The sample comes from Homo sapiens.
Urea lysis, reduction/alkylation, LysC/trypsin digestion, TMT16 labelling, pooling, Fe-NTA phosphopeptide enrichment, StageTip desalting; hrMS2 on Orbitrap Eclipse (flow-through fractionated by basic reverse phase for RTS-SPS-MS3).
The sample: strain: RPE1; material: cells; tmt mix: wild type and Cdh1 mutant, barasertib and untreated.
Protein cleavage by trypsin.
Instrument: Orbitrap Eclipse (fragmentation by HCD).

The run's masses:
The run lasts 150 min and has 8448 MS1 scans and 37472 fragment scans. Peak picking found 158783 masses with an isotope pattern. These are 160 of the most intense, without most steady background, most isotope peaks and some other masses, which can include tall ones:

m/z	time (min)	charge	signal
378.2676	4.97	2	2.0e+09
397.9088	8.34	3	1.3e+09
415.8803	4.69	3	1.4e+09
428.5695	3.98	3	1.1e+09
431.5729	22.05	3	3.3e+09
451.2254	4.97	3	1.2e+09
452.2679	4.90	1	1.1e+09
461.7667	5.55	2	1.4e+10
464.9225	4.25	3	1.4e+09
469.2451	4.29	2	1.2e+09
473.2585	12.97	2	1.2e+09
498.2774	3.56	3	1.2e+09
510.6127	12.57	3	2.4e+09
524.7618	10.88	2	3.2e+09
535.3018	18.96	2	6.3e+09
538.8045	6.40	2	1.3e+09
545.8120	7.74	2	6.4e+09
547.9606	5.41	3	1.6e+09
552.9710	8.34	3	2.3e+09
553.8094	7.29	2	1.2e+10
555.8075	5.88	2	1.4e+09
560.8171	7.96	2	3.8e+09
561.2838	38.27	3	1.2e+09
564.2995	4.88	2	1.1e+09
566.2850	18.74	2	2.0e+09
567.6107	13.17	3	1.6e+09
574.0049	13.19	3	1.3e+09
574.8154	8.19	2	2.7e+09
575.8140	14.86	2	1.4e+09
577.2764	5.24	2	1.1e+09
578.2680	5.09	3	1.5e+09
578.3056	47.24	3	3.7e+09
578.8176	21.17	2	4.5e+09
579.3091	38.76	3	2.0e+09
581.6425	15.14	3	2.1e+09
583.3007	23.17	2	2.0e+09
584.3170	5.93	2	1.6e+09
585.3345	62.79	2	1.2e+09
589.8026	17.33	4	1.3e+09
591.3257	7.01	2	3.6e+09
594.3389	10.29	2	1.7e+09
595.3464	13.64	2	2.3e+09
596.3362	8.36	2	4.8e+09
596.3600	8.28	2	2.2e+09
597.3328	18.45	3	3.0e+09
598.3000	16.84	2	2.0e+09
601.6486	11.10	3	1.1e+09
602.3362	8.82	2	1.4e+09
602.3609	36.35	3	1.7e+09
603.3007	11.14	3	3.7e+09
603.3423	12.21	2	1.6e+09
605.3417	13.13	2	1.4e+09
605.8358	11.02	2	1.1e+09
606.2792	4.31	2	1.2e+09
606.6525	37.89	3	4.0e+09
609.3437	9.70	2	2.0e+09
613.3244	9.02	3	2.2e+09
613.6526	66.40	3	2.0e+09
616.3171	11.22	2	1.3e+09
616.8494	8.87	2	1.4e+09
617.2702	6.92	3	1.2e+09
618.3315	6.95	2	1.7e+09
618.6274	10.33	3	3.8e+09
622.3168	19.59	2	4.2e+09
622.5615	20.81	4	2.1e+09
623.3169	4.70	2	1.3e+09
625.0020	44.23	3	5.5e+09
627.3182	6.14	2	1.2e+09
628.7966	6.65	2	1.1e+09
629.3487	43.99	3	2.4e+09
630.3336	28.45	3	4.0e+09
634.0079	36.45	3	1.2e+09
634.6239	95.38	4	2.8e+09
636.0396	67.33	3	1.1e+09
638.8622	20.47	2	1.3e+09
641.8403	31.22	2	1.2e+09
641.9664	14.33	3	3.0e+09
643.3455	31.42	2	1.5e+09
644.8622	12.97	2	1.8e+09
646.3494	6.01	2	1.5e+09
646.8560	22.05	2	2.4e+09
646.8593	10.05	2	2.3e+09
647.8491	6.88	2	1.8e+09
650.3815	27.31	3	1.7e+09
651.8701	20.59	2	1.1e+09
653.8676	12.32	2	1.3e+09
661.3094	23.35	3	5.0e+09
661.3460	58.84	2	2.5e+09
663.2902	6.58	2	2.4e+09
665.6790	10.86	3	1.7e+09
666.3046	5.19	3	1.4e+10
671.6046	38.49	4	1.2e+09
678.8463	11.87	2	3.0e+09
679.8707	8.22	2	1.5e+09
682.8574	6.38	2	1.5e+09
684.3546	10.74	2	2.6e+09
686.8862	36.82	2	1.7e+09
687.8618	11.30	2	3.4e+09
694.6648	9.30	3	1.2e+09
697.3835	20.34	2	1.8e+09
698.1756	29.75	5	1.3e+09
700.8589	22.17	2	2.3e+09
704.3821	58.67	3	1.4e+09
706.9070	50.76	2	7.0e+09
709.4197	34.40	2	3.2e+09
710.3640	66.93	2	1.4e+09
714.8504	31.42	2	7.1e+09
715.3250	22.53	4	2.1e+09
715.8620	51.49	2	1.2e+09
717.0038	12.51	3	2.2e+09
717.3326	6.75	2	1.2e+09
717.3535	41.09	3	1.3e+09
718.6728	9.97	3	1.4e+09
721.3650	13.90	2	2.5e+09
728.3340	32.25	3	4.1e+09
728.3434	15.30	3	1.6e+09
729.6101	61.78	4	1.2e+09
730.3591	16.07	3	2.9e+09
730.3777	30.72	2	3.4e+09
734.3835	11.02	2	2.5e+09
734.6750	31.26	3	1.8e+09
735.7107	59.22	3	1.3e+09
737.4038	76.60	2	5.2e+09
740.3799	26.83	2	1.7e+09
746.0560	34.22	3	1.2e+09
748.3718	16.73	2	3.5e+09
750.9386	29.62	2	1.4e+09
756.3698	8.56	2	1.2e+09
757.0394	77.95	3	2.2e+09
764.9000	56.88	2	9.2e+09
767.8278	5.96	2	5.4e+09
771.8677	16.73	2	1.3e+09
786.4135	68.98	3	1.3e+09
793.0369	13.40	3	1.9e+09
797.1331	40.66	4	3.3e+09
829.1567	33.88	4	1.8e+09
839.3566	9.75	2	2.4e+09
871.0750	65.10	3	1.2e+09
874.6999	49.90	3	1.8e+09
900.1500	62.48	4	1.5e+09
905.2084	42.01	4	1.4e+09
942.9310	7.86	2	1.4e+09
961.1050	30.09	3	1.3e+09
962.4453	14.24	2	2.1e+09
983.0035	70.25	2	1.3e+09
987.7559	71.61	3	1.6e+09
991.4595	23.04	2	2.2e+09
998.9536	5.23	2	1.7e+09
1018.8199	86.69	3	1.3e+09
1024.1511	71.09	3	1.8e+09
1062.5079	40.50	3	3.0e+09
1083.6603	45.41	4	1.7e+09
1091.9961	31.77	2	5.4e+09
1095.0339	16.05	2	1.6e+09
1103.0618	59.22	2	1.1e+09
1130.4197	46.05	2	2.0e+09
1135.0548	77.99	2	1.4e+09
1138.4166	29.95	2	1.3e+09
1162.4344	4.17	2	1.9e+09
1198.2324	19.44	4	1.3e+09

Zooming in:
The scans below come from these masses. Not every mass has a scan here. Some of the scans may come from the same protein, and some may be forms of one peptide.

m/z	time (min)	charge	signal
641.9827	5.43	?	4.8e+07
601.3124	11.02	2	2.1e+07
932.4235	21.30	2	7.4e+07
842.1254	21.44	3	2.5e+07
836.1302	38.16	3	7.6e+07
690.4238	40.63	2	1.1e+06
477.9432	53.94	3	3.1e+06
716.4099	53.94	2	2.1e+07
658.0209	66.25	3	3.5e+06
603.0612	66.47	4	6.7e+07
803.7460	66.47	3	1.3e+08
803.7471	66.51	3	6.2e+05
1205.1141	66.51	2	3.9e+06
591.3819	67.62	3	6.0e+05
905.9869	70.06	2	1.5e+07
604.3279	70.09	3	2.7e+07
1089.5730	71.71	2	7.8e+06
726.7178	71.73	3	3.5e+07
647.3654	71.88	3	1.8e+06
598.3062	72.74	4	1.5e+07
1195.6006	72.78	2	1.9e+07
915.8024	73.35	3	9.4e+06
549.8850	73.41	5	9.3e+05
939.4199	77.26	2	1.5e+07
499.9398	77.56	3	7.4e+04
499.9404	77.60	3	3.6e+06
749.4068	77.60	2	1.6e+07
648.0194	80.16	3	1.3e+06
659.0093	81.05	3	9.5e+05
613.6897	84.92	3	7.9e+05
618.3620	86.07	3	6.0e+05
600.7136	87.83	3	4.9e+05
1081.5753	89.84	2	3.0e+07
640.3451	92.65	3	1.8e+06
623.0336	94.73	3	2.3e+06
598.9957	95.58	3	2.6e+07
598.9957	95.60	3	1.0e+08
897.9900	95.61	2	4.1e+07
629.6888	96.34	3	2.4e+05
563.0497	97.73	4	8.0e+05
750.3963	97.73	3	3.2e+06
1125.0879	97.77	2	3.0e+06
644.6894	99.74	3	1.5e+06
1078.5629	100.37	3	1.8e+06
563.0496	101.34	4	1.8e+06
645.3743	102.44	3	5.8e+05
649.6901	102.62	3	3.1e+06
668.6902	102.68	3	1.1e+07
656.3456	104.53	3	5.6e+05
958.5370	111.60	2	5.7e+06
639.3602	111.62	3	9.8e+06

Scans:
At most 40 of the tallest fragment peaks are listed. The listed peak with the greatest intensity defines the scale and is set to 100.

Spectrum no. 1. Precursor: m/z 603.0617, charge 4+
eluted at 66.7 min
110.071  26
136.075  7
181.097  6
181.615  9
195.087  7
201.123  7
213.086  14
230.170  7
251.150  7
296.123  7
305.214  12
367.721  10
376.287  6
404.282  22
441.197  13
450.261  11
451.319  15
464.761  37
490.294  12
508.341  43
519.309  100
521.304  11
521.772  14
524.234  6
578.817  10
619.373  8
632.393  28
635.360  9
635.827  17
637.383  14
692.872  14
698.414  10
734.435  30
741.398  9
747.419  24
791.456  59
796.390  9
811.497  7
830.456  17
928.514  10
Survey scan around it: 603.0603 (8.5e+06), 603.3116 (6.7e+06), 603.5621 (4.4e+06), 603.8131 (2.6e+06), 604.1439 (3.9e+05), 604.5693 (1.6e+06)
Annotated peaks: 451.319 y1 +K[TMTpro] | 508.341 y2 +G | 637.383 y3 +E | 734.435 y4 +P | 367.721 y4^2 | 791.456 y5 +G | 928.514 y6 +H | 464.761 y6^2 | 521.304 y7^2 +I | 578.817 y8^2 +D | 635.360 y9^2 +I | 692.872 y10^2 +D | 741.398 y11^2 +P | 404.282 b1 +[TMTpro]-V | 519.309 b2 +D | 632.393 b3 +I | 747.419 b4 +D | 619.373 y3-H2O | 830.456 b5-H3PO4 | 376.287 a1 | 195.087 int HG | 213.086 int PD | 251.150 int IH | 441.197 int PDID | 110.071 H immonium | 305.214 whole tag
Ranked matches:
1. [TMTpro]-VDIDT[Phospho]PDIDIHGPEGK[TMTpro] (confident)

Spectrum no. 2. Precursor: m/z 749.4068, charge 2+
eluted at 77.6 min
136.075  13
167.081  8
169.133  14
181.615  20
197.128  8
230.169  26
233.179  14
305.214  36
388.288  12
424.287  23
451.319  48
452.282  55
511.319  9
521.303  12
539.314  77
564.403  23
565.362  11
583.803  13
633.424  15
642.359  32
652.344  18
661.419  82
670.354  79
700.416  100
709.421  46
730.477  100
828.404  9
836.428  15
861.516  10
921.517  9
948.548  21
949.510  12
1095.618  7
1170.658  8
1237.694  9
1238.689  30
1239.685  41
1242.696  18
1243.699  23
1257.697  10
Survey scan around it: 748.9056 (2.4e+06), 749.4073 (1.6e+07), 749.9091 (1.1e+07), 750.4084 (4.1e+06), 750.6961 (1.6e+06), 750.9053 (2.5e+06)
Annotated peaks: 451.319 y1 +K[TMTpro] | 564.403 y2 +L | 452.282 b1 +[TMTpro]-F | 539.314 b2 +S | 670.354 b3 +M | 633.424 y3-H3PO4 | 730.477 y4-H3PO4 | 861.516 y5-H3PO4 | 948.548 y6-H3PO4 | 521.303 b2-H2O | 652.344 b3-H2O | 836.428 b5-H3PO4 | 949.510 b6-H3PO4 | 424.287 a1 | 511.319 a2 | 642.359 a3 | 700.416 precursor-H3PO4^2 | 305.214 whole tag
Ranked matches:
1. [TMTpro]-FSMPS[Phospho]LK[TMTpro] (confident)

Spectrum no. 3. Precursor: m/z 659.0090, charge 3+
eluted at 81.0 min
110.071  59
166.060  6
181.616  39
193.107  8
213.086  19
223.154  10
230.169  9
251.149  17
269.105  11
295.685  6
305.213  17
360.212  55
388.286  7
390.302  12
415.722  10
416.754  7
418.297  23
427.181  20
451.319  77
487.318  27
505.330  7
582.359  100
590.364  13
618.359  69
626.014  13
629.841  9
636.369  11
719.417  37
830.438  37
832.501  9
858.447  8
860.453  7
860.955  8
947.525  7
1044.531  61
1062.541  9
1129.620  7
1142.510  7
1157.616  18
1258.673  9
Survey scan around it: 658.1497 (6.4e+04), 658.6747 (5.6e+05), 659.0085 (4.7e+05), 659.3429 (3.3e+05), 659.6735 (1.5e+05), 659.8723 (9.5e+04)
Annotated peaks: 451.319 y1 +K[TMTpro] | 582.359 y2 +M | 719.417 y3 +H | 360.212 y3^2 | 832.501 y4 +L | 416.754 y4^2 | 947.525 y5 +D | 1258.673 y8 +PDV | 629.841 y8^2 | 418.297 b1 +[TMTpro]-I | 1142.510 b7 | 487.318 b2-H3PO4 | 618.359 b3-H3PO4 | 830.438 b5-H3PO4 | 1044.531 b7-H3PO4 | 1157.616 b8-H3PO4 | 390.302 a1 | 626.014 precursor-H3PO4^3 | 213.086 int PD | 223.154 int LH-CO | 251.149 int LH | 269.105 int HM | 427.181 int PDVD | 110.071 H immonium | 305.213 whole tag
Ranked matches:
1. [TMTpro]-IS[Phospho]MPDVDLHMK[TMTpro] via the M+1 peak (confident)

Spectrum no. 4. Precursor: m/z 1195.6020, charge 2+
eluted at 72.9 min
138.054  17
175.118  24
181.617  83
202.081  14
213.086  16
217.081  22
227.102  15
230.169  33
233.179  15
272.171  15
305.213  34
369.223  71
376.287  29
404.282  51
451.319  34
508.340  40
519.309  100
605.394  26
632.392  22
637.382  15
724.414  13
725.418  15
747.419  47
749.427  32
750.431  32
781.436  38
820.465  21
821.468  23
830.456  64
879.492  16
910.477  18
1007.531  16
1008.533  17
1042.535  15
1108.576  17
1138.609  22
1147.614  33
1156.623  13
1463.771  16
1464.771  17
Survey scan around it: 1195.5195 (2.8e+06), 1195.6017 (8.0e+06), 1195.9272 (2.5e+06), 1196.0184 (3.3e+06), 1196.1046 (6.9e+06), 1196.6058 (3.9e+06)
Annotated peaks: 451.319 y1 +K[TMTpro] | 508.340 y2 +G | 637.382 y3 +E | 724.414 y4 +S | 781.436 y5 +G | 910.477 y6 +E | 404.282 b1 +[TMTpro]-V | 519.309 b2 +D | 632.392 b3 +I | 747.419 b4 +D | 830.456 b5-H3PO4 | 1042.535 b7-H3PO4 | 376.287 a1 | 213.086 int PD | 217.081 int SE | 305.213 whole tag
Ranked matches:
1. [TMTpro]-VDIDT[Phospho]PDINIEGSEGK[TMTpro] (confident)

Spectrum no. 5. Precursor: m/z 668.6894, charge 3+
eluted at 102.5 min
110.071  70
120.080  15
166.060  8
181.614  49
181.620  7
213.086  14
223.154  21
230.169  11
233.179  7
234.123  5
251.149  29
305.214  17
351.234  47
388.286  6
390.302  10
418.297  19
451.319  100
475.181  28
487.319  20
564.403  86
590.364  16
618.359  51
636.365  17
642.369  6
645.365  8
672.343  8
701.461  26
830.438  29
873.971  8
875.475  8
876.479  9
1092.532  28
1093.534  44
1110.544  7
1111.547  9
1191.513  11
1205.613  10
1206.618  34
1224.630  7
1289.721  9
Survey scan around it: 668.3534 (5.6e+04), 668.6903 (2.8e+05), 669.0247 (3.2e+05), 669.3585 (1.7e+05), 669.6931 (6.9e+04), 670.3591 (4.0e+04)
Annotated peaks: 451.319 y1 +K[TMTpro] | 564.403 y2 +L | 701.461 y3 +H | 351.234 y3^2 | 418.297 b1 +[TMTpro]-I | 487.319 b2-H3PO4 | 618.359 b3-H3PO4 | 830.438 b5-H3PO4 | 1092.532 b7-H3PO4 | 1205.613 b8-H3PO4 | 390.302 a1 | 213.086 int PD | 223.154 int LH-CO | 251.149 int LH | 475.181 int PDFD | 110.071 H immonium | 120.080 F immonium | 305.214 whole tag
Ranked matches:
1. [TMTpro]-IS[Phospho]MPDFDLHLK[TMTpro] (confident)

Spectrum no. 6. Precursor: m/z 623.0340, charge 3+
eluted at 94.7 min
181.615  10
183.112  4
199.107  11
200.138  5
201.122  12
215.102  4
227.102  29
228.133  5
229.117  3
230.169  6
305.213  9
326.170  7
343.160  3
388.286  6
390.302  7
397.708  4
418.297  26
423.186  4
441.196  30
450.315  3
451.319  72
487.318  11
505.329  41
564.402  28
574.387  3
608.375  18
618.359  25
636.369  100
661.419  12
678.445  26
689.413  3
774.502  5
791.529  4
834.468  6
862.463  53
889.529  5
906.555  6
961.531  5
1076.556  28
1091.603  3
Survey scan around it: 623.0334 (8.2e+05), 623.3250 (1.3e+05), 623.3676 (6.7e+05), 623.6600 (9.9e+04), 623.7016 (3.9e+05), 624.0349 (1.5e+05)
Annotated peaks: 451.319 y1 +K[TMTpro] | 564.402 y2 +L | 678.445 y3 +N | 791.529 y4 +L | 906.555 y5 +D | 418.297 b1 +[TMTpro]-I | 505.329 b2 +S | 636.369 b3 +M | 862.463 b5 +PE | 961.531 b6 +V | 1076.556 b7 +D | 661.419 y3-NH3 | 774.502 y4-NH3 | 889.529 y5-NH3 | 487.318 b2-H2O | 618.359 b3-H2O | 390.302 a1 | 608.375 a3 | 834.468 a5 | 199.107 int PE-CO | 200.138 int LN-CO | 201.122 int EV-CO | 215.102 int VD | 227.102 int PE | 228.133 int LN | 229.117 int EV | 326.170 int PEV | 343.160 int DLN | 441.196 int PEVD | 305.213 whole tag
Ranked matches:
1. [TMTpro]-ISMPEVDLNLK[TMTpro] (confident)

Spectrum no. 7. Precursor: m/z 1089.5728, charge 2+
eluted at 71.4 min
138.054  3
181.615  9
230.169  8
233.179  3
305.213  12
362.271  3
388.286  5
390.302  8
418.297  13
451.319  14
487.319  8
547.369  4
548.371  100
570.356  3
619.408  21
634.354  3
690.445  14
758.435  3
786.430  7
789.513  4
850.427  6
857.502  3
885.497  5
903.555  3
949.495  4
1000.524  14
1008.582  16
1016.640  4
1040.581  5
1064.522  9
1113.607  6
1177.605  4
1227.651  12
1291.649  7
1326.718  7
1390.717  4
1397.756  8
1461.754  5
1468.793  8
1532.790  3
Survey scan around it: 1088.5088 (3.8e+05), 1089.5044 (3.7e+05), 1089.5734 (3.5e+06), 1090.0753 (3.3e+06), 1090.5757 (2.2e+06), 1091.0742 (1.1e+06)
Annotated peaks: 451.319 y1 +K[TMTpro] | 548.371 y2 +P | 619.408 y3 +A | 690.445 y4 +A | 789.513 y5 +V | 903.555 y6 +N | 1016.640 y7 +L | 418.297 b1 +[TMTpro]-I | 487.319 b2-H3PO4 | 634.354 b3-H3PO4 | 850.427 b5-H3PO4 | 949.495 b6-H3PO4 | 1064.522 b7-H3PO4 | 1177.605 b8-H3PO4 | 1291.649 b9-H3PO4 | 1390.717 b10-H3PO4 | 1461.754 b11-H3PO4 | 1532.790 b12-H3PO4 | 390.302 a1 | 1040.581 precursor-H3PO4^2 | 305.213 whole tag
Ranked matches:
1. [TMTpro]-IS[Phospho]M[Oxidation]SEVDLNVAAPK[TMTpro] (probable)
2. [TMTpro]-ISM[Oxidation]S[Phospho]EVDLNVAAPK[TMTpro] (unlikely)
The peaks do not settle the modification site.

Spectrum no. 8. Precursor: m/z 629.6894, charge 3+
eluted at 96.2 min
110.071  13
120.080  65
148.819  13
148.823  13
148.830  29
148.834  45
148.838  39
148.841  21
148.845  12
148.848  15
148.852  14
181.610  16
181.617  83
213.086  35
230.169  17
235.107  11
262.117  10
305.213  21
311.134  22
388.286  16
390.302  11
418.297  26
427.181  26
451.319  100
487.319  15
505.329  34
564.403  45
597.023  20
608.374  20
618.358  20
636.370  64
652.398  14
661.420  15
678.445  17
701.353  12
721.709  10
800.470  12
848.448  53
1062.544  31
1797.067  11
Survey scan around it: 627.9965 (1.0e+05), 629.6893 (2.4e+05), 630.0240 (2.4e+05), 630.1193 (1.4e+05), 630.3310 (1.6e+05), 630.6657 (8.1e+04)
Annotated peaks: 451.319 y1 +K[TMTpro] | 564.403 y2 +L | 678.445 y3 +N | 418.297 b1 +[TMTpro]-I | 505.329 b2 +S | 636.370 b3 +M | 848.448 b5 +PD | 1062.544 b7 +VD | 661.420 y3-NH3 | 487.319 b2-H2O | 618.358 b3-H2O | 390.302 a1 | 608.374 a3 | 213.086 int PD | 262.117 int FN | 427.181 int PDVD | 120.080 F immonium | 305.213 whole tag
Ranked matches:
1. [TMTpro]-ISMPDVDFNLK[TMTpro] (confident)

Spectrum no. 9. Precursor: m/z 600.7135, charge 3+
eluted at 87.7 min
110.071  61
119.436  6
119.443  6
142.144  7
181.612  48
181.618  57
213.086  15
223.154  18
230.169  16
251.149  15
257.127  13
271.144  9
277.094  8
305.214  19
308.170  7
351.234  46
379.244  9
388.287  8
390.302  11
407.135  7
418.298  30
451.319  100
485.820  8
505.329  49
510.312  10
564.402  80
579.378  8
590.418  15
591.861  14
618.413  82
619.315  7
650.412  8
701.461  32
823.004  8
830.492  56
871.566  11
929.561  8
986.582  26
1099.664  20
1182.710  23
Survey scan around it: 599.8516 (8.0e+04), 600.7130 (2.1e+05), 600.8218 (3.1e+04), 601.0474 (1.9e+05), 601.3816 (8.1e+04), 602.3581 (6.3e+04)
Annotated peaks: 451.319 y1 +K[TMTpro] | 564.402 y2 +L | 701.461 y3 +H | 351.234 y3^2 | 871.566 y5 +GL | 485.820 y6^2 +V | 1182.710 y8 +PD | 591.861 y8^2 | 418.298 b1 +[TMTpro]-I | 505.329 b2 +S | 618.413 b3 +I | 830.492 b5 +PD | 929.561 b6 +V | 986.582 b7 +G | 1099.664 b8 +L | 390.302 a1 | 590.418 a3 | 213.086 int PD | 223.154 int LH-CO | 251.149 int LH | 308.170 int GLH | 619.315 int PDVGLH | 110.071 H immonium | 305.214 whole tag
Ranked matches:
1. [TMTpro]-ISIPDVGLHLK[TMTpro] (confident)

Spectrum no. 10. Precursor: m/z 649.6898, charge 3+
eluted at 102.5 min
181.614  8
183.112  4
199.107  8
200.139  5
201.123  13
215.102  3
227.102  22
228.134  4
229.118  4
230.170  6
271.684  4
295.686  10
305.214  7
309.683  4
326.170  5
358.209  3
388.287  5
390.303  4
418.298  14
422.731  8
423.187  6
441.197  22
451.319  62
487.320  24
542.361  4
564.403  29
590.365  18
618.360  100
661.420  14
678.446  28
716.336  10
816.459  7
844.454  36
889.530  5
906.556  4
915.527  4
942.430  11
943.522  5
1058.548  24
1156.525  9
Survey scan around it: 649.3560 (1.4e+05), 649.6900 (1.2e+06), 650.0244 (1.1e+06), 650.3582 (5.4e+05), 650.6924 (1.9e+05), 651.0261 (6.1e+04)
Relative to scan 6, the neutral mass is about 79.97 Da heavier. Recurring here: scan 6's b1, y1, y2, y3 and y5. Shifted by that mass: scan 6's b3 to 716.336, b5 to 942.430, b7 to 1156.525.
Annotated peaks: 451.319 y1 +K[TMTpro] | 564.403 y2 +L | 678.446 y3 +N | 906.556 y5 +DL | 418.298 b1 +[TMTpro]-I | 716.336 b3 +S[Phospho]M | 942.430 b5 +PE | 1156.525 b7 +VD | 661.420 y3-NH3 | 889.530 y5-NH3 | 487.320 b2-H3PO4 | 618.360 b3-H3PO4 | 844.454 b5-H3PO4 | 943.522 b6-H3PO4 | 1058.548 b7-H3PO4 | 390.303 a1 | 199.107 int PE-CO | 200.139 int LN-CO | 201.123 int EV-CO | 215.102 int VD | 227.102 int PE | 228.134 int LN | 229.118 int EV | 326.170 int PEV | 441.197 int PEVD | 305.214 whole tag
Ranked matches:
1. [TMTpro]-IS[Phospho]MPEVDLNLK[TMTpro] (confident)

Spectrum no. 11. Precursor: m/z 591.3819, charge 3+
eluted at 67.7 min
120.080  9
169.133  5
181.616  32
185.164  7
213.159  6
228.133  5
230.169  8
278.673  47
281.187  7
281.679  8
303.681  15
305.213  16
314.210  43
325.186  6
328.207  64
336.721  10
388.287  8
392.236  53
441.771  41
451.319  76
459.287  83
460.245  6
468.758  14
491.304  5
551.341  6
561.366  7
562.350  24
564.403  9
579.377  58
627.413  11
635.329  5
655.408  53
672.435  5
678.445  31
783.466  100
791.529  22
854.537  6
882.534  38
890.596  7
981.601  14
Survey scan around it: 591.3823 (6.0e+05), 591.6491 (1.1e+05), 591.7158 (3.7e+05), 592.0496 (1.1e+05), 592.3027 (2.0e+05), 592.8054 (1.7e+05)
Annotated peaks: 451.319 y1 +K[TMTpro] | 579.377 y2 +Q | 678.445 y3 +V | 791.529 y4 +L | 890.596 y5 +V | 459.287 b2 +[TMTpro]-PG | 655.408 b4 +PV | 783.466 b5 +Q | 882.534 b6 +V | 981.601 b7 +V | 561.366 y2-H2O | 562.350 y2-NH3 | 281.679 y2-NH3^2 | 627.413 a4 | 854.537 a6 | 185.164 int VL-CO | 213.159 int VL | 228.133 int VQ | 325.186 int PVQ | 305.213 whole tag
Ranked matches:
1. [TMTpro]-PGPVQVVLVQK[TMTpro] (probable)

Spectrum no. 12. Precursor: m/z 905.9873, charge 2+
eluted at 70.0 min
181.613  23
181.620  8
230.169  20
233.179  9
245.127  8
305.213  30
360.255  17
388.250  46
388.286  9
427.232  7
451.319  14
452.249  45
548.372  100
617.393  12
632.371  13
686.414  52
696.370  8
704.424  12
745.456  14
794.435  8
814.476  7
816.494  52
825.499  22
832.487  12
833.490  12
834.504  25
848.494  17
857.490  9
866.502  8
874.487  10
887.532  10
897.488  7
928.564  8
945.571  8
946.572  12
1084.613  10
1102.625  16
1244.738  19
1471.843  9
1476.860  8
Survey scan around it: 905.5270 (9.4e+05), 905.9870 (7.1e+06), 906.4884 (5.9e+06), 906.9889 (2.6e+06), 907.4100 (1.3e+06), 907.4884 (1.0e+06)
Annotated peaks: 451.319 y1 +K[TMTpro] | 548.372 y2 +P | 452.249 b1 +[TMTpro]-M[Oxidation] | 696.370 b3 +PF | 617.393 y3-H3PO4 | 704.424 y4-H3PO4 | 632.371 b3-CH4SO | 745.456 b4-CH4SO | 832.487 b5-CH4SO | 945.571 b6-CH4SO | 897.488 precursor-NH3^2 | 305.213 whole tag | 833.490 b5-CH4SO isotope
Ranked matches:
1. [TMTpro]-M[Oxidation]PFLSISS[Phospho]PK[TMTpro] (probable)

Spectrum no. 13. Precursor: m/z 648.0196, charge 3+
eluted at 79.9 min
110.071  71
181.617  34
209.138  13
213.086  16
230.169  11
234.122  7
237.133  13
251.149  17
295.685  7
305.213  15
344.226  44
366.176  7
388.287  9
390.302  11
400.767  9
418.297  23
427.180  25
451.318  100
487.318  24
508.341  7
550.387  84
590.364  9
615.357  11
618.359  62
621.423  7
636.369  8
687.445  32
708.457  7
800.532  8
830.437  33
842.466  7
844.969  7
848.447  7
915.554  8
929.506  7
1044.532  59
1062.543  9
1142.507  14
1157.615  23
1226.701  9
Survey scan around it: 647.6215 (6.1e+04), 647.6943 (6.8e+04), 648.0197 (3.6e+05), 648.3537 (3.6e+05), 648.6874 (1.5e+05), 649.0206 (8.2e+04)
Annotated peaks: 451.318 y1 +K[TMTpro] | 550.387 y2 +V | 687.445 y3 +H | 344.226 y3^2 | 800.532 y4 +L | 400.767 y4^2 | 915.554 y5 +D | 1226.701 y8 +PDV | 418.297 b1 +[TMTpro]-I | 1142.507 b7 | 487.318 b2-H3PO4 | 618.359 b3-H3PO4 | 830.437 b5-H3PO4 | 929.506 b6-H3PO4 | 1044.532 b7-H3PO4 | 1157.615 b8-H3PO4 | 390.302 a1 | 615.357 precursor-H3PO4^3 | 209.138 int HV-CO | 213.086 int PD | 237.133 int HV | 251.149 int LH | 366.176 int DLH | 427.180 int PDVD | 110.071 H immonium | 305.213 whole tag
Ranked matches:
1. [TMTpro]-IS[Phospho]MPDVDLHVK[TMTpro] (confident)

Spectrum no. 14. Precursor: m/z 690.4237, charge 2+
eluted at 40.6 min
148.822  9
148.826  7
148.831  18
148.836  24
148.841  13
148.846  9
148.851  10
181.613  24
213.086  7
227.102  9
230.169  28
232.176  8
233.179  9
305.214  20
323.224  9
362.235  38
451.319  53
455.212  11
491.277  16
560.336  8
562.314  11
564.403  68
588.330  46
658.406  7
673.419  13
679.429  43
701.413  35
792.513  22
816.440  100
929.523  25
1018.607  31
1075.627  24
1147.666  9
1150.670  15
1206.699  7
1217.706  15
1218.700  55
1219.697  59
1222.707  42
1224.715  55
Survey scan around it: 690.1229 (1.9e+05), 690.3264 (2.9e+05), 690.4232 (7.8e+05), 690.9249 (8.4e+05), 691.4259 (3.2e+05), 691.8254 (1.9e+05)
Annotated peaks: 451.319 y1 +K[TMTpro] | 564.403 y2 +I | 679.429 y3 +D | 792.513 y4 +I | 1018.607 y6 +PE | 362.235 b1 +[TMTpro]-G | 588.330 b3 +PE | 701.413 b4 +I | 816.440 b5 +D | 929.523 b6 +I | 560.336 a3 | 673.419 a4 | 227.102 int PE | 455.212 int PEID | 305.214 whole tag
Ranked matches:
1. [TMTpro]-GPEIDIK[TMTpro] (confident)

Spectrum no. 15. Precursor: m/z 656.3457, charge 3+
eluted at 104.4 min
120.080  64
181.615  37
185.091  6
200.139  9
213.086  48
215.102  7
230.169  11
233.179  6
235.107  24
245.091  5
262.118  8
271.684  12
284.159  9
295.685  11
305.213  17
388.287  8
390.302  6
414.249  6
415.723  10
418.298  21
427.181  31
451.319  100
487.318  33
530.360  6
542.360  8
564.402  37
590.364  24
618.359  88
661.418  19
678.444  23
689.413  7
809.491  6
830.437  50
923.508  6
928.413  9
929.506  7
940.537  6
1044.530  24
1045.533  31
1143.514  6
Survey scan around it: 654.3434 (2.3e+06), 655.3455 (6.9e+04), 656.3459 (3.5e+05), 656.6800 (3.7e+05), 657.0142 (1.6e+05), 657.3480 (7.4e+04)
Against scan 8, the neutral mass is about 79.97 Da heavier. Recurring here: that scan's b1, y1, y2 and y3. Shifted by that mass: scan 8's b5 to 928.413.
Annotated peaks: 451.319 y1 +K[TMTpro] | 564.402 y2 +L | 678.444 y3 +N | 940.537 y5 +DF | 418.298 b1 +[TMTpro]-I | 928.413 b5 | 661.418 y3-NH3 | 923.508 y5-NH3 | 487.318 b2-H3PO4 | 618.359 b3-H3PO4 | 830.437 b5-H3PO4 | 929.506 b6-H3PO4 | 1044.530 b7-H3PO4 | 390.302 a1 | 185.091 int PD-CO | 213.086 int PD | 215.102 int DV | 262.118 int FN | 427.181 int PDVD | 120.080 F immonium | 305.213 whole tag
Ranked matches:
1. [TMTpro]-IS[Phospho]MPDVDFNLK[TMTpro] (confident)

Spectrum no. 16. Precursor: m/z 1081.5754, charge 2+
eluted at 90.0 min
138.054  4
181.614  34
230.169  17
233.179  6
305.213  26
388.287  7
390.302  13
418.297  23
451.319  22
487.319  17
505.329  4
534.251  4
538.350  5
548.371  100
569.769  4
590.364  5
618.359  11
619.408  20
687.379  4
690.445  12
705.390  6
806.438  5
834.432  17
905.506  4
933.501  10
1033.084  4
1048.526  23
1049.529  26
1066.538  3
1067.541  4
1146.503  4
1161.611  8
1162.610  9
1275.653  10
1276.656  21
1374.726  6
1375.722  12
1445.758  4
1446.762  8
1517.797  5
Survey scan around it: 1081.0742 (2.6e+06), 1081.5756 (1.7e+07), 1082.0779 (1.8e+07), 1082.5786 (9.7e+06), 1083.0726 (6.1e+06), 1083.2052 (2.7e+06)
Compared with scan 7, this peptide measures about 15.99 Da lighter. Shared peaks include that scan's b1, y1, y2, y3 and y4.
Annotated peaks: 451.319 y1 +K[TMTpro] | 548.371 y2 +P | 619.408 y3 +A | 690.445 y4 +A | 418.297 b1 +[TMTpro]-I | 505.329 b2 +S | 1146.503 b7 | 487.319 b2-H2O | 618.359 b3-H2O | 705.390 b4-H3PO4 | 834.432 b5-H3PO4 | 933.501 b6-H3PO4 | 1048.526 b7-H3PO4 | 1161.611 b8-H3PO4 | 1275.653 b9-H3PO4 | 1374.726 b10-H3PO4 | 1445.758 b11-H3PO4 | 390.302 a1 | 305.213 whole tag | 1049.529 b7-H3PO4 isotope | 1162.610 b8-H3PO4 isotope
Ranked matches:
1. [TMTpro]-ISMS[Phospho]EVDLNVAAPK[TMTpro] (likely)
2. [TMTpro]-IS[Phospho]MSEVDLNVAAPK[TMTpro] (unlikely)
The peaks do not settle the modification site.

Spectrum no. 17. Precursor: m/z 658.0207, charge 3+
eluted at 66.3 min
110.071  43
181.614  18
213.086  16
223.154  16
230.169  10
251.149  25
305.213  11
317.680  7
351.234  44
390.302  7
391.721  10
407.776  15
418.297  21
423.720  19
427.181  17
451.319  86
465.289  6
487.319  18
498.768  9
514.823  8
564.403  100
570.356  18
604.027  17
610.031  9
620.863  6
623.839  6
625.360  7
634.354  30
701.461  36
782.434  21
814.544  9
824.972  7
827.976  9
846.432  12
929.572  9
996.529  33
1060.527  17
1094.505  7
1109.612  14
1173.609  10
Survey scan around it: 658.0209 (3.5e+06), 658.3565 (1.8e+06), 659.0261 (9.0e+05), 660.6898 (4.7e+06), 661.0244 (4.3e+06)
Annotated peaks: 451.319 y1 +K[TMTpro] | 564.403 y2 +L | 701.461 y3 +H | 351.234 y3^2 | 814.544 y4 +L | 407.776 y4^2 | 929.572 y5 +D | 465.289 y5^2 | 514.823 y6^2 +V | 620.863 y8^2 +PD | 418.297 b1 +[TMTpro]-I | 487.319 b2-H3PO4 | 634.354 b3-H3PO4 | 846.432 b5-H3PO4 | 1060.527 b7-H3PO4 | 1094.505 b7-CH4SO | 1173.609 b8-H3PO4 | 390.302 a1 | 625.360 precursor-H3PO4^3 | 213.086 int PD | 223.154 int LH-CO | 251.149 int LH | 427.181 int PDVD | 110.071 H immonium | 305.213 whole tag
Ranked matches:
1. [TMTpro]-IS[Phospho]M[Oxidation]PDVDLHLK[TMTpro] (confident)

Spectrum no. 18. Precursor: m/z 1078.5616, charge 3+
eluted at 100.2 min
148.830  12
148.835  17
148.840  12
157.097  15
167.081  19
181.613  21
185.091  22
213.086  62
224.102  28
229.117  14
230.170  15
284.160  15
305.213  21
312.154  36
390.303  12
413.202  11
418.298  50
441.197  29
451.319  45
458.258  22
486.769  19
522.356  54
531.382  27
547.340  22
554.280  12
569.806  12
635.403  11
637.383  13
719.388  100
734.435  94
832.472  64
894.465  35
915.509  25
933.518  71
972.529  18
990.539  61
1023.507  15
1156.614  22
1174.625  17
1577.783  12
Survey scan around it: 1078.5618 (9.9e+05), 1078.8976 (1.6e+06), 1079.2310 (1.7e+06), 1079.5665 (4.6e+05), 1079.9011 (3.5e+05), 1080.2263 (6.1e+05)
Annotated peaks: 451.319 y1 +K[TMTpro] | 522.356 y2 +A | 637.383 y3 +D | 734.435 y4 +P | 894.465 y5 +C[Carbamidomethyl] | 1023.507 y6 +E | 418.298 b1 +[TMTpro]-L | 547.340 b2 +E | 719.388 b4 +GD | 832.472 b5 +L | 933.518 b6 +T | 990.539 b7 +G | 1174.625 b9 +PS | 915.509 b6-H2O | 972.529 b7-H2O | 1156.614 b9-H2O | 390.303 a1 | 157.097 int VG | 167.081 int PS-H2O | 185.091 int PS | 213.086 int PD | 229.117 int DL | 284.160 int PSV | 312.154 int VPD | 441.197 int EVPD | 554.280 int PDVEL | 305.213 whole tag
Ranked matches:
1. [TMTpro]-LEGDLTGPSVGVEVPDVELEC[Carbamidomethyl]PDAK[TMTpro] (confident)

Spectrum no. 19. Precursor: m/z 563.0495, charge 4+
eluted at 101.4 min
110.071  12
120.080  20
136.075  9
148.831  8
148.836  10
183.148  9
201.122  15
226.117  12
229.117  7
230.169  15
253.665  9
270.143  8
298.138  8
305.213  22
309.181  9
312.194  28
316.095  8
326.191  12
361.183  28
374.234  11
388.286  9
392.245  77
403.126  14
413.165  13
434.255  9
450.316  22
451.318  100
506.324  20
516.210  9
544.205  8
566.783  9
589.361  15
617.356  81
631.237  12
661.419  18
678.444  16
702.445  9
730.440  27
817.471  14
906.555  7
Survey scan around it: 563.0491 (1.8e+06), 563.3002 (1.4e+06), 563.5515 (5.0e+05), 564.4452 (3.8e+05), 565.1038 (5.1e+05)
Annotated peaks: 451.318 y1 +K[TMTpro] | 678.444 y3 +NL | 906.555 y5 +DL | 392.245 b1 +[TMTpro]-S | 617.356 b3 +PQ | 730.440 b4 +I | 817.471 b5 +S | 661.419 y3-NH3 | 589.361 a3 | 702.445 a4 | 201.122 int IS | 226.117 int PQ | 229.117 int DI | 305.213 whole tag
Ranked matches:
1. [TMTpro]-SPQISMS[Phospho]DIDLNLK[TMTpro] (probable)

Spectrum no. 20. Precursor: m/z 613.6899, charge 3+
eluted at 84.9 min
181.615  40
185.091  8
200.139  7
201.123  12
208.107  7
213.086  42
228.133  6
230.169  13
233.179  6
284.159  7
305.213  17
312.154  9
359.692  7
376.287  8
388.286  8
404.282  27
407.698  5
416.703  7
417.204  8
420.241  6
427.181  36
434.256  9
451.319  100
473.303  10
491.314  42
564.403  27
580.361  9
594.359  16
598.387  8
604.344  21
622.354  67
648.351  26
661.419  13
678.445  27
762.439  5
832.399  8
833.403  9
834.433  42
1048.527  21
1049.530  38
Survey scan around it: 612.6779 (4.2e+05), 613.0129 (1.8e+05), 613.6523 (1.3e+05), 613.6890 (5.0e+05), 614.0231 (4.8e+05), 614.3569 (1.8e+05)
Annotated peaks: 451.319 y1 +K[TMTpro] | 564.403 y2 +L | 678.445 y3 +N | 404.282 b1 +[TMTpro]-V | 491.314 b2 +S | 622.354 b3 +M | 834.433 b5 +PD | 1048.527 b7 +VD | 661.419 y3-NH3 | 473.303 b2-H2O | 604.344 b3-H2O | 376.287 a1 | 594.359 a3 | 185.091 int PD-CO | 200.139 int LN-CO | 213.086 int PD | 228.133 int LN | 312.154 int PDV | 427.181 int PDVD | 305.213 whole tag
Ranked matches:
1. [TMTpro]-VSMPDVDLNLK[TMTpro] (confident)

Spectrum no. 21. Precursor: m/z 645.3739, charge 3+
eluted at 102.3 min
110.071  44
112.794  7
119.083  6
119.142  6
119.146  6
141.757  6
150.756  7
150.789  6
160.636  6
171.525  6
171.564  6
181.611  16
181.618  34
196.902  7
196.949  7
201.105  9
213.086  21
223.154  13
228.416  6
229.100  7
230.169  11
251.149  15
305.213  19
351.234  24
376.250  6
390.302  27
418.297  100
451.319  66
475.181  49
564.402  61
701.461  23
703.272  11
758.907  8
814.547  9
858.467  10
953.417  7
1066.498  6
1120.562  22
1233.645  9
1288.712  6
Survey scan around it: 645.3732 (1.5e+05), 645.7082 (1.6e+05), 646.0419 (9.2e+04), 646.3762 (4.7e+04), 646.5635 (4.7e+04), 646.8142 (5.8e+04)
Annotated peaks: 451.319 y1 +K[TMTpro] | 564.402 y2 +L | 701.461 y3 +H | 351.234 y3^2 | 814.547 y4 +L | 1288.712 y8 | 758.907 y10^2 +PM | 418.297 b1 +[TMTpro]-I | 858.467 b5 | 1120.562 b7 +FD | 1233.645 b8 +L | 390.302 a1 | 201.105 int PM-CO | 213.086 int PD | 223.154 int LH-CO | 229.100 int PM | 251.149 int LH | 475.181 int PDFD | 703.272 int PMPDFD | 110.071 H immonium | 305.213 whole tag
Ranked matches:
1. [TMTpro]-IPMPDFDLHLK[TMTpro] (confident)

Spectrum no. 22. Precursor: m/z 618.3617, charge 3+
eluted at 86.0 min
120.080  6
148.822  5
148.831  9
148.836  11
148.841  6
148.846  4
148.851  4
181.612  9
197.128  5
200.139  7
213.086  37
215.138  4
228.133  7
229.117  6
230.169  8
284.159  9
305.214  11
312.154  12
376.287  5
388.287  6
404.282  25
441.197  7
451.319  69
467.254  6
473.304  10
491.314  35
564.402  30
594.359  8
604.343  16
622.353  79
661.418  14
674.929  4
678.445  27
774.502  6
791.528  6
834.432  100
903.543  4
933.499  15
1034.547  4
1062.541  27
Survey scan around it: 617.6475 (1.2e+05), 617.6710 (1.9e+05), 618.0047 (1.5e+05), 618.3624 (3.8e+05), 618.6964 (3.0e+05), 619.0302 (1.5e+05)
Annotated peaks: 451.319 y1 +K[TMTpro] | 564.402 y2 +L | 678.445 y3 +N | 791.528 y4 +L | 404.282 b1 +[TMTpro]-V | 491.314 b2 +S | 622.353 b3 +M | 834.432 b5 +PD | 933.499 b6 +V | 1062.541 b7 +E | 661.418 y3-NH3 | 774.502 y4-NH3 | 903.543 y5-NH3 | 473.304 b2-H2O | 604.343 b3-H2O | 376.287 a1 | 594.359 a3 | 1034.547 a7 | 200.139 int LN-CO | 213.086 int PD | 228.133 int LN | 229.117 int VE | 312.154 int PDV | 441.197 int PDVE | 305.214 whole tag
Ranked matches:
1. [TMTpro]-VSMPDVELNLK[TMTpro] (confident)

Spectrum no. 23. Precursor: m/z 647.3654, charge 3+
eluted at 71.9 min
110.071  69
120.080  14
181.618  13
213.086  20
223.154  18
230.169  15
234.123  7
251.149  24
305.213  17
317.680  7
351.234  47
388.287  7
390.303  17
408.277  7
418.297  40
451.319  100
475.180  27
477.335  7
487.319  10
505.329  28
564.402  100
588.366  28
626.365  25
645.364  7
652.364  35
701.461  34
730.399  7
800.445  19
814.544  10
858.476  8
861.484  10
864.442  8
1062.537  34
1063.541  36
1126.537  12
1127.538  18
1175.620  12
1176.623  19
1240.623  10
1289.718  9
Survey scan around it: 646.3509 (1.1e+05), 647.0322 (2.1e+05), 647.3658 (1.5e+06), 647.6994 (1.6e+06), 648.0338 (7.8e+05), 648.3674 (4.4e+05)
Relative to scan 5, the neutral mass is about 63.97 Da lighter. The peaks in common include that scan's b1, y1, y2, y3 and y3^2.
Annotated peaks: 451.319 y1 +K[TMTpro] | 564.402 y2 +L | 701.461 y3 +H | 351.234 y3^2 | 814.544 y4 +L | 418.297 b1 +[TMTpro]-I | 505.329 b2 +S | 652.364 b3 +M[Oxidation] | 864.442 b5 +PD | 1126.537 b7 +FD | 487.319 b2-H2O | 588.366 b3-CH4SO | 800.445 b5-CH4SO | 1062.537 b7-CH4SO | 1175.620 b8-CH4SO | 390.303 a1 | 477.335 a2 | 213.086 int PD | 223.154 int LH-CO | 251.149 int LH | 475.180 int PDFD | 110.071 H immonium | 120.080 F immonium | 305.213 whole tag | 1063.541 b7-CH4SO isotope
Ranked matches:
1. [TMTpro]-ISM[Oxidation]PDFDLHLK[TMTpro] (confident)

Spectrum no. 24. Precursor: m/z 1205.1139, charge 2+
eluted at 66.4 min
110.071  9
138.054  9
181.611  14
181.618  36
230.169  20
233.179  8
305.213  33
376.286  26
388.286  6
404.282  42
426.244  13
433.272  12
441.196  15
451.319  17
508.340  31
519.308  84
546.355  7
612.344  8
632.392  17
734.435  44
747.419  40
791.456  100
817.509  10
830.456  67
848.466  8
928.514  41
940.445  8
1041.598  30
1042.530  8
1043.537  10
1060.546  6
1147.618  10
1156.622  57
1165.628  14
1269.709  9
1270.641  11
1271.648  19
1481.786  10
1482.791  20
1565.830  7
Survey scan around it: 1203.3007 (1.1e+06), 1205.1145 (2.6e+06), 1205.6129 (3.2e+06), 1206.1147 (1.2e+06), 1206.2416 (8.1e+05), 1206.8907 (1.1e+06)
The same neutral mass as scan 1, at another charge and at about the same time. Shared peaks include scan 1's b2, b3, b4, y1, y2, y4, y5 and y6.
Annotated peaks: 451.319 y1 +K[TMTpro] | 508.340 y2 +G | 734.435 y4 +PE | 791.456 y5 +G | 928.514 y6 +H | 1041.598 y7 +I | 1156.622 y8 +D | 1269.709 y9 +I | 1481.786 y11 +PD | 404.282 b1 +[TMTpro]-V | 519.308 b2 +D | 632.392 b3 +I | 747.419 b4 +D | 830.456 b5-H3PO4 | 1042.530 b7-H3PO4 | 1270.641 b9-H3PO4 | 376.286 a1 | 441.196 int PDID | 110.071 H immonium | 305.213 whole tag | 1043.537 b7-H3PO4 isotope
Ranked matches:
1. [TMTpro]-VDIDT[Phospho]PDIDIHGPEGK[TMTpro] (confident)

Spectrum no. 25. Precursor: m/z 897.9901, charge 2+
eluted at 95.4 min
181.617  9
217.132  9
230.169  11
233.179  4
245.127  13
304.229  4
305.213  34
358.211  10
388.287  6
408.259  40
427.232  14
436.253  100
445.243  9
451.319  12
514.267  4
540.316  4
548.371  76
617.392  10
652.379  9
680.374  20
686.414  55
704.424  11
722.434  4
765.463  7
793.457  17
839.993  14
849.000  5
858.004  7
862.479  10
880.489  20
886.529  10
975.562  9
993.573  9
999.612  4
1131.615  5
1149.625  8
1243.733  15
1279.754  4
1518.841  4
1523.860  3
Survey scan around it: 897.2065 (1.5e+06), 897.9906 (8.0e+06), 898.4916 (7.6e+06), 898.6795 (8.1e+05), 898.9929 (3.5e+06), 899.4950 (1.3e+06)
Relative to scan 12, this peptide measures about 15.99 Da lighter. The peaks in common include scan 12's y1 and y2. Shifted by that mass: that scan's b1 to 436.253, b3 to 680.374.
Annotated peaks: 451.319 y1 +K[TMTpro] | 548.371 y2 +P | 436.253 b1 +[TMTpro]-M | 680.374 b3 +PF | 793.457 b4 +L | 880.489 b5 +S | 993.573 b6 +I | 617.392 y3-H3PO4 | 704.424 y4-H3PO4 | 862.479 b5-H2O | 975.562 b6-H2O | 1149.625 b8-H3PO4 | 408.259 a1 | 652.379 a3 | 765.463 a4 | 849.000 precursor-H3PO4^2 | 217.132 int PF-CO | 245.127 int PF | 358.211 int PFL | 445.243 int PFLS | 305.213 whole tag
Ranked matches:
1. [TMTpro]-MPFLSISS[Phospho]PK[TMTpro] (probable)

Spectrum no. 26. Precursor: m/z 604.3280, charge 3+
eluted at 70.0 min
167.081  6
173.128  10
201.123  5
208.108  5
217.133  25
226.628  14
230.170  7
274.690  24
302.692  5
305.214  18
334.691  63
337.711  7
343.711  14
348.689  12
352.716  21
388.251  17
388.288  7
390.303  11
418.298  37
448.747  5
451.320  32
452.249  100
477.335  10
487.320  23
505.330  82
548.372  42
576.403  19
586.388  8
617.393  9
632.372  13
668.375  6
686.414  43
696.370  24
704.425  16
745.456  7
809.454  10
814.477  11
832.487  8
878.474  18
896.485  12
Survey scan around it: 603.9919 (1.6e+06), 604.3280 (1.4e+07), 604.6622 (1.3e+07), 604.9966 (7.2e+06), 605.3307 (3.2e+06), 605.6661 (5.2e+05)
The same neutral mass as scan 12, in a different charge state and at about the same time. The peaks in common include scan 12's b1, b3, y1 and y2.
Annotated peaks: 451.320 y1 +K[TMTpro] | 548.372 y2 +P | 274.690 y2^2 | 452.249 b1 +[TMTpro]-M[Oxidation] | 696.370 b3 +PF | 809.454 b4 +L | 896.485 b5 +S | 617.393 y3-H3PO4 | 704.425 y4-H3PO4 | 352.716 y4-H3PO4^2 | 632.372 b3-CH4SO | 745.456 b4-CH4SO | 832.487 b5-CH4SO | 878.474 b5-H2O | 668.375 a3 | 305.214 whole tag
Ranked matches:
1. [TMTpro]-M[Oxidation]PFLSISS[Phospho]PK[TMTpro] (probable)
2. [TMTpro]-M[Oxidation]PFLSIS[Phospho]SPK[TMTpro] (unlikely)
The peaks do not settle the modification site.

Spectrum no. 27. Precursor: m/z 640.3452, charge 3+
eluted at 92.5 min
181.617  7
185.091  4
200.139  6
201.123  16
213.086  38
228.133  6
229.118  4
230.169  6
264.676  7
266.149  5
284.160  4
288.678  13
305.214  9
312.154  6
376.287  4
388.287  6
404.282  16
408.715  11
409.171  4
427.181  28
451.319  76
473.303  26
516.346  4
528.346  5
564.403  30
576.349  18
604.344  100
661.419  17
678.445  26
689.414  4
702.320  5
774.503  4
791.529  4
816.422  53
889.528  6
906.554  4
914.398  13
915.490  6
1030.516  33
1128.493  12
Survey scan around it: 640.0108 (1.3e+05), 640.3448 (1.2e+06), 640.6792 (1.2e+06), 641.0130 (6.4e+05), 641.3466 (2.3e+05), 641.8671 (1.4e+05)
Compared with scan 20, the neutral mass is about 79.97 Da heavier. Recurring here: that scan's b1, y1, y2 and y3. Moved by the same mass: scan 20's b3 to 702.320, b5 to 914.398, b7 to 1128.493.
Annotated peaks: 451.319 y1 +K[TMTpro] | 564.403 y2 +L | 678.445 y3 +N | 791.529 y4 +L | 906.554 y5 +D | 404.282 b1 +[TMTpro]-V | 702.320 b3 +S[Phospho]M | 914.398 b5 +PD | 1128.493 b7 +VD | 661.419 y3-NH3 | 774.503 y4-NH3 | 889.528 y5-NH3 | 473.303 b2-H3PO4 | 604.344 b3-H3PO4 | 816.422 b5-H3PO4 | 915.490 b6-H3PO4 | 1030.516 b7-H3PO4 | 376.287 a1 | 185.091 int PD-CO | 200.139 int LN-CO | 201.123 int DL-CO | 213.086 int PD | 228.133 int LN | 229.118 int DL | 312.154 int PDV | 427.181 int PDVD | 305.214 whole tag
Ranked matches:
1. [TMTpro]-VS[Phospho]MPDVDLNLK[TMTpro] (confident)

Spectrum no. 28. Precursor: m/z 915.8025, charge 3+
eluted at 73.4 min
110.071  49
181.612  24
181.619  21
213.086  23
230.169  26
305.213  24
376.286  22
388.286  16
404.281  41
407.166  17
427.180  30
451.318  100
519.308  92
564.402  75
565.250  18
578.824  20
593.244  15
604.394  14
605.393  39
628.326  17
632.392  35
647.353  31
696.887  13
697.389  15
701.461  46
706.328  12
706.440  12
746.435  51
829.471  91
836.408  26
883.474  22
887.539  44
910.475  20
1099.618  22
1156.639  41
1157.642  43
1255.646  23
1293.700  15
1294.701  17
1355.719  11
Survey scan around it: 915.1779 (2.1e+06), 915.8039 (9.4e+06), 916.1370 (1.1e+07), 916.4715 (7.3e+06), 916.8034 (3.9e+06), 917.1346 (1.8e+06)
Annotated peaks: 451.318 y1 +K[TMTpro] | 564.402 y2 +L | 701.461 y3 +H | 887.539 y4 +W | 1099.618 y6 +PD | 1156.639 y7 +G | 578.824 y7^2 | 1293.700 y8 +H | 647.353 y8^2 | 696.887 y9^2 +V | 404.281 b1 +[TMTpro]-V | 519.308 b2 +D | 632.392 b3 +I | 746.435 b4 +N | 829.471 b5-H3PO4 | 1255.646 b9-H3PO4 | 376.286 a1 | 604.394 a3 | 213.086 int PD | 407.166 int HGPD | 427.180 int PDVD | 110.071 H immonium | 305.213 whole tag | 697.389 y9^2 isotope | 1157.642 y7 isotope | 1294.701 y8 isotope
Ranked matches:
1. [TMTpro]-VDINT[Phospho]PDVDVHGPDWHLK[TMTpro] (confident)

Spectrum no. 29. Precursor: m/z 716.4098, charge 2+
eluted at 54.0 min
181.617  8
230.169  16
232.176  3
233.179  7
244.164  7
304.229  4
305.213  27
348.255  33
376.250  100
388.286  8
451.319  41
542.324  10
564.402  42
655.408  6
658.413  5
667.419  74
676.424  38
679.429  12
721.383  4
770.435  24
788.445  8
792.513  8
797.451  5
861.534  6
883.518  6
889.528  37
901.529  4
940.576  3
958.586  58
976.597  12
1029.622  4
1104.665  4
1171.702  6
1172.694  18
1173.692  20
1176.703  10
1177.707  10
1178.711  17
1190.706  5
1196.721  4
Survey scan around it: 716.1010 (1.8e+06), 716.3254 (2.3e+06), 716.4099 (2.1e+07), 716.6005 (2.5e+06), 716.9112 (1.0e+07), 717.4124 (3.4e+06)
Annotated peaks: 451.319 y1 +K[TMTpro] | 564.402 y2 +I | 679.429 y3 +D | 792.513 y4 +L | 376.250 b1 +[TMTpro]-A | 861.534 y5-H3PO4 | 958.586 y6-H3PO4 | 542.324 b3-H3PO4 | 655.408 b4-H3PO4 | 770.435 b5-H3PO4 | 883.518 b6-H3PO4 | 348.255 a1 | 667.419 precursor-H3PO4^2 | 305.213 whole tag
Ranked matches:
1. [TMTpro]-APS[Phospho]LDIK[TMTpro] (confident)

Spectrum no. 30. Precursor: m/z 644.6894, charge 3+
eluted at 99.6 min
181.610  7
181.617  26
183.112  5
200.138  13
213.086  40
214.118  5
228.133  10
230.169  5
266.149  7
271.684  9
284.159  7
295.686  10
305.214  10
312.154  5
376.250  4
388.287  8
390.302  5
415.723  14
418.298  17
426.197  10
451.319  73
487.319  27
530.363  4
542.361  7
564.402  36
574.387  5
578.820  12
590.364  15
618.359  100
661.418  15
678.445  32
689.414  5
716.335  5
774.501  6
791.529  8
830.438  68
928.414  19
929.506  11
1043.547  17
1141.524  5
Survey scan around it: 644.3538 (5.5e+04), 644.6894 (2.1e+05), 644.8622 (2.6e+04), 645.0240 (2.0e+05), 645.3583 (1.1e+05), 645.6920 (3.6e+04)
Annotated peaks: 451.319 y1 +K[TMTpro] | 564.402 y2 +L | 678.445 y3 +N | 791.529 y4 +L | 418.298 b1 +[TMTpro]-I | 716.335 b3 +S[Phospho]M | 928.414 b5 +PD | 1141.524 b7 +VN | 661.418 y3-NH3 | 774.501 y4-NH3 | 487.319 b2-H3PO4 | 618.359 b3-H3PO4 | 830.438 b5-H3PO4 | 929.506 b6-H3PO4 | 1043.547 b7-H3PO4 | 390.302 a1 | 200.138 int NL-CO | 213.086 int PD | 214.118 int VN | 228.133 int NL | 312.154 int PDV | 426.197 int PDVN | 305.214 whole tag
Ranked matches:
1. [TMTpro]-IS[Phospho]MPDVNLNLK[TMTpro] (confident)

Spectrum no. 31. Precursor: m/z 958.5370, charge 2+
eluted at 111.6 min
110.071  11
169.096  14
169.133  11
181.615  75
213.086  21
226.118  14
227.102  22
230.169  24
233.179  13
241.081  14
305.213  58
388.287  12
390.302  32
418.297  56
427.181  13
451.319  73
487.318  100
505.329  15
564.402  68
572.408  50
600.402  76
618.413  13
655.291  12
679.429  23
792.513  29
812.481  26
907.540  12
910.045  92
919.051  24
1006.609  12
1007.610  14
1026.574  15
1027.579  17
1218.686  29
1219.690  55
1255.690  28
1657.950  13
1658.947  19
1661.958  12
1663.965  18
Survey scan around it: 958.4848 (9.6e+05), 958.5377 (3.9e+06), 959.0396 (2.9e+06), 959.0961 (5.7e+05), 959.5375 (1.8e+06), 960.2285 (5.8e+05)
Annotated peaks: 451.319 y1 +K[TMTpro] | 564.402 y2 +L | 679.429 y3 +D | 792.513 y4 +L | 907.540 y5 +D | 1006.609 y6 +V | 1218.686 y8 +PD | 418.297 b1 +[TMTpro]-I | 487.318 b2-H3PO4 | 600.402 b3-H3PO4 | 812.481 b5-H3PO4 | 1026.574 b7-H3PO4 | 390.302 a1 | 213.086 int PD | 427.181 int PDVD | 655.291 int PDVDLD | 305.213 whole tag | 1007.610 y6 isotope | 1027.579 b7-H3PO4 isotope
Ranked matches:
1. [TMTpro]-IS[Phospho]IPDVDLDLK[TMTpro] (confident)

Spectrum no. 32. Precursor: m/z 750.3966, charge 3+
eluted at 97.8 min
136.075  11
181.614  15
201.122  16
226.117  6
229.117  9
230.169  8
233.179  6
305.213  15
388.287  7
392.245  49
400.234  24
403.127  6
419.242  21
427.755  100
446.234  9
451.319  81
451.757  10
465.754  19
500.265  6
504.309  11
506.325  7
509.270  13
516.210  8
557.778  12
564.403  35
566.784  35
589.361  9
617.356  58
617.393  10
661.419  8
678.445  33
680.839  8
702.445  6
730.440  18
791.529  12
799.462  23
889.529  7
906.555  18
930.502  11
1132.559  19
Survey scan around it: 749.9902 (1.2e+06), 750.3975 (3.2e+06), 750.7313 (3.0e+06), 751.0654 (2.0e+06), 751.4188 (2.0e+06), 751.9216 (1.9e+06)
The same neutral mass as scan 19, at another charge, but 4 min earlier. A modification may sit on another residue here, which would move the fragments between the two sites. Shared peaks include that scan's b1, b3, b4, y1, y3 and y5.
Annotated peaks: 451.319 y1 +K[TMTpro] | 564.403 y2 +L | 678.445 y3 +N | 791.529 y4 +L | 906.555 y5 +D | 392.245 b1 +[TMTpro]-S | 617.356 b3 +PQ | 730.440 b4 +I | 661.419 y3-NH3 | 889.529 y5-NH3 | 799.462 b5-H3PO4 | 930.502 b6-H3PO4 | 1132.559 b8-H3PO4 | 589.361 a3 | 702.445 a4 | 201.122 int DI-CO | 226.117 int PQ | 229.117 int DI | 305.213 whole tag
Ranked matches:
1. [TMTpro]-SPQIS[Phospho]MSDIDLNLK[TMTpro] (confident)

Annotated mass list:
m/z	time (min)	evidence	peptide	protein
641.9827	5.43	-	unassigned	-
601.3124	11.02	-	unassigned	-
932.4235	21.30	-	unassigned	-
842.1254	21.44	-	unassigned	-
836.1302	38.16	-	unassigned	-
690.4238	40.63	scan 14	[TMTpro]-GPEIDIK[TMTpro]	AHNAK (or a close relative)
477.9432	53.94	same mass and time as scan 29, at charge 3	[TMTpro]-APS[Phospho]LDIK[TMTpro]	AHNAK
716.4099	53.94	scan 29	[TMTpro]-APS[Phospho]LDIK[TMTpro]	AHNAK
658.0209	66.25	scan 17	[TMTpro]-IS[Phospho]M[Oxidation]PDVDLHLK[TMTpro]	AHNAK
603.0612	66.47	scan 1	[TMTpro]-VDIDT[Phospho]PDIDIHGPEGK[TMTpro]	AHNAK
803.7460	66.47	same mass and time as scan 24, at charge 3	[TMTpro]-VDIDT[Phospho]PDIDIHGPEGK[TMTpro]	AHNAK
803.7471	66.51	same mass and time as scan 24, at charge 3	[TMTpro]-VDIDT[Phospho]PDIDIHGPEGK[TMTpro]	AHNAK
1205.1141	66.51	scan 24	[TMTpro]-VDIDT[Phospho]PDIDIHGPEGK[TMTpro]	AHNAK
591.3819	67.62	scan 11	[TMTpro]-PGPVQVVLVQK[TMTpro]	-
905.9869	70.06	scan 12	[TMTpro]-M[Oxidation]PFLSISS[Phospho]PK[TMTpro]	AHNAK
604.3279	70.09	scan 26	[TMTpro]-M[Oxidation]PFLSISS[Phospho]PK[TMTpro] (site uncertain)	AHNAK
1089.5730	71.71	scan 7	[TMTpro]-IS[Phospho]M[Oxidation]SEVDLNVAAPK[TMTpro] (site uncertain)	AHNAK
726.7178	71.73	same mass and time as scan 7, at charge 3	[TMTpro]-IS[Phospho]M[Oxidation]SEVDLNVAAPK[TMTpro] (site uncertain)	AHNAK
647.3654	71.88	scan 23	[TMTpro]-ISM[Oxidation]PDFDLHLK[TMTpro]	AHNAK
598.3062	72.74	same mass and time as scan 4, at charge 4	[TMTpro]-VDIDT[Phospho]PDINIEGSEGK[TMTpro]	AHNAK
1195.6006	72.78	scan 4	[TMTpro]-VDIDT[Phospho]PDINIEGSEGK[TMTpro]	AHNAK
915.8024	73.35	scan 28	[TMTpro]-VDINT[Phospho]PDVDVHGPDWHLK[TMTpro]	AHNAK
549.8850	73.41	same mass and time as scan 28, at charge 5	[TMTpro]-VDINT[Phospho]PDVDVHGPDWHLK[TMTpro]	AHNAK
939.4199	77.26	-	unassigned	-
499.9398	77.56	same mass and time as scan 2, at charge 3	[TMTpro]-FSMPS[Phospho]LK[TMTpro]	AHNAK
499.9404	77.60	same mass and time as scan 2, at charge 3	[TMTpro]-FSMPS[Phospho]LK[TMTpro]	AHNAK
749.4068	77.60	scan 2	[TMTpro]-FSMPS[Phospho]LK[TMTpro]	AHNAK
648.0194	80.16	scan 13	[TMTpro]-IS[Phospho]MPDVDLHVK[TMTpro]	AHNAK
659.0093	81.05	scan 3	[TMTpro]-IS[Phospho]MPDVDLHMK[TMTpro] via the M+1 peak	AHNAK
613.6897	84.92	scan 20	[TMTpro]-VSMPDVDLNLK[TMTpro]	AHNAK
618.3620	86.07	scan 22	[TMTpro]-VSMPDVELNLK[TMTpro]	AHNAK
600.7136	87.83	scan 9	[TMTpro]-ISIPDVGLHLK[TMTpro]	AHNAK
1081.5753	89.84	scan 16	[TMTpro]-ISMS[Phospho]EVDLNVAAPK[TMTpro] (site uncertain)	AHNAK
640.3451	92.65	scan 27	[TMTpro]-VS[Phospho]MPDVDLNLK[TMTpro]	AHNAK
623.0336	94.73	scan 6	[TMTpro]-ISMPEVDLNLK[TMTpro]	AHNAK
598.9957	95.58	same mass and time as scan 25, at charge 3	[TMTpro]-MPFLSISS[Phospho]PK[TMTpro]	AHNAK
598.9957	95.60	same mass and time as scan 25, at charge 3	[TMTpro]-MPFLSISS[Phospho]PK[TMTpro]	AHNAK
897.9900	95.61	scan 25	[TMTpro]-MPFLSISS[Phospho]PK[TMTpro]	AHNAK
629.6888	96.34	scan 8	[TMTpro]-ISMPDVDFNLK[TMTpro]	AHNAK
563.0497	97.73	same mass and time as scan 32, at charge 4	[TMTpro]-SPQIS[Phospho]MSDIDLNLK[TMTpro]	AHNAK
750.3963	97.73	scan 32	[TMTpro]-SPQIS[Phospho]MSDIDLNLK[TMTpro]	AHNAK
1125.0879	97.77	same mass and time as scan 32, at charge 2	[TMTpro]-SPQIS[Phospho]MSDIDLNLK[TMTpro]	AHNAK
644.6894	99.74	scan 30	[TMTpro]-IS[Phospho]MPDVNLNLK[TMTpro]	AHNAK
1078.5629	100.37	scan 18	[TMTpro]-LEGDLTGPSVGVEVPDVELEC[Carbamidomethyl]PDAK[TMTpro]	AHNAK
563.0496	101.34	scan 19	[TMTpro]-SPQISMS[Phospho]DIDLNLK[TMTpro]	AHNAK
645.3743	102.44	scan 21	[TMTpro]-IPMPDFDLHLK[TMTpro]	AHNAK
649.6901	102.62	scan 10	[TMTpro]-IS[Phospho]MPEVDLNLK[TMTpro]	AHNAK
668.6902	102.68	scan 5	[TMTpro]-IS[Phospho]MPDFDLHLK[TMTpro]	AHNAK
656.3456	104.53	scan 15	[TMTpro]-IS[Phospho]MPDVDFNLK[TMTpro]	AHNAK
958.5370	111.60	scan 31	[TMTpro]-IS[Phospho]IPDVDLDLK[TMTpro]	AHNAK
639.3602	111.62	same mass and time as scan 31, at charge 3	[TMTpro]-IS[Phospho]IPDVDLDLK[TMTpro]	AHNAK

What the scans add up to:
- Scans 1, 2, 3, 4, 5, 6, 7, 8, 9, 10, 12, 13, 14, 15, 16, 17, 18, 19, 20, 21, 22, 23, 24, 25, 26, 27, 28, 29, 30, 31 and 32: 22 peptides of Neuroblast differentiation-associated protein AHNAK (AHNAK, Q09666). These scans cover residues 569-582, 697-707, 818-828, 946-956, 1006-1012, 1451-1461, 1781-1791, 1880-1904, 2184-2194, 2312-2322, 2579-2589, 2963-2973, 3324-3330, 3405-3425, 3712-3727, 4096-4111, 4129-4139, 4416-4422, 4516-4529, 4762-4779 and 4849-4859 of its 5890 residues. 1 of the peptides could also come from a close relative.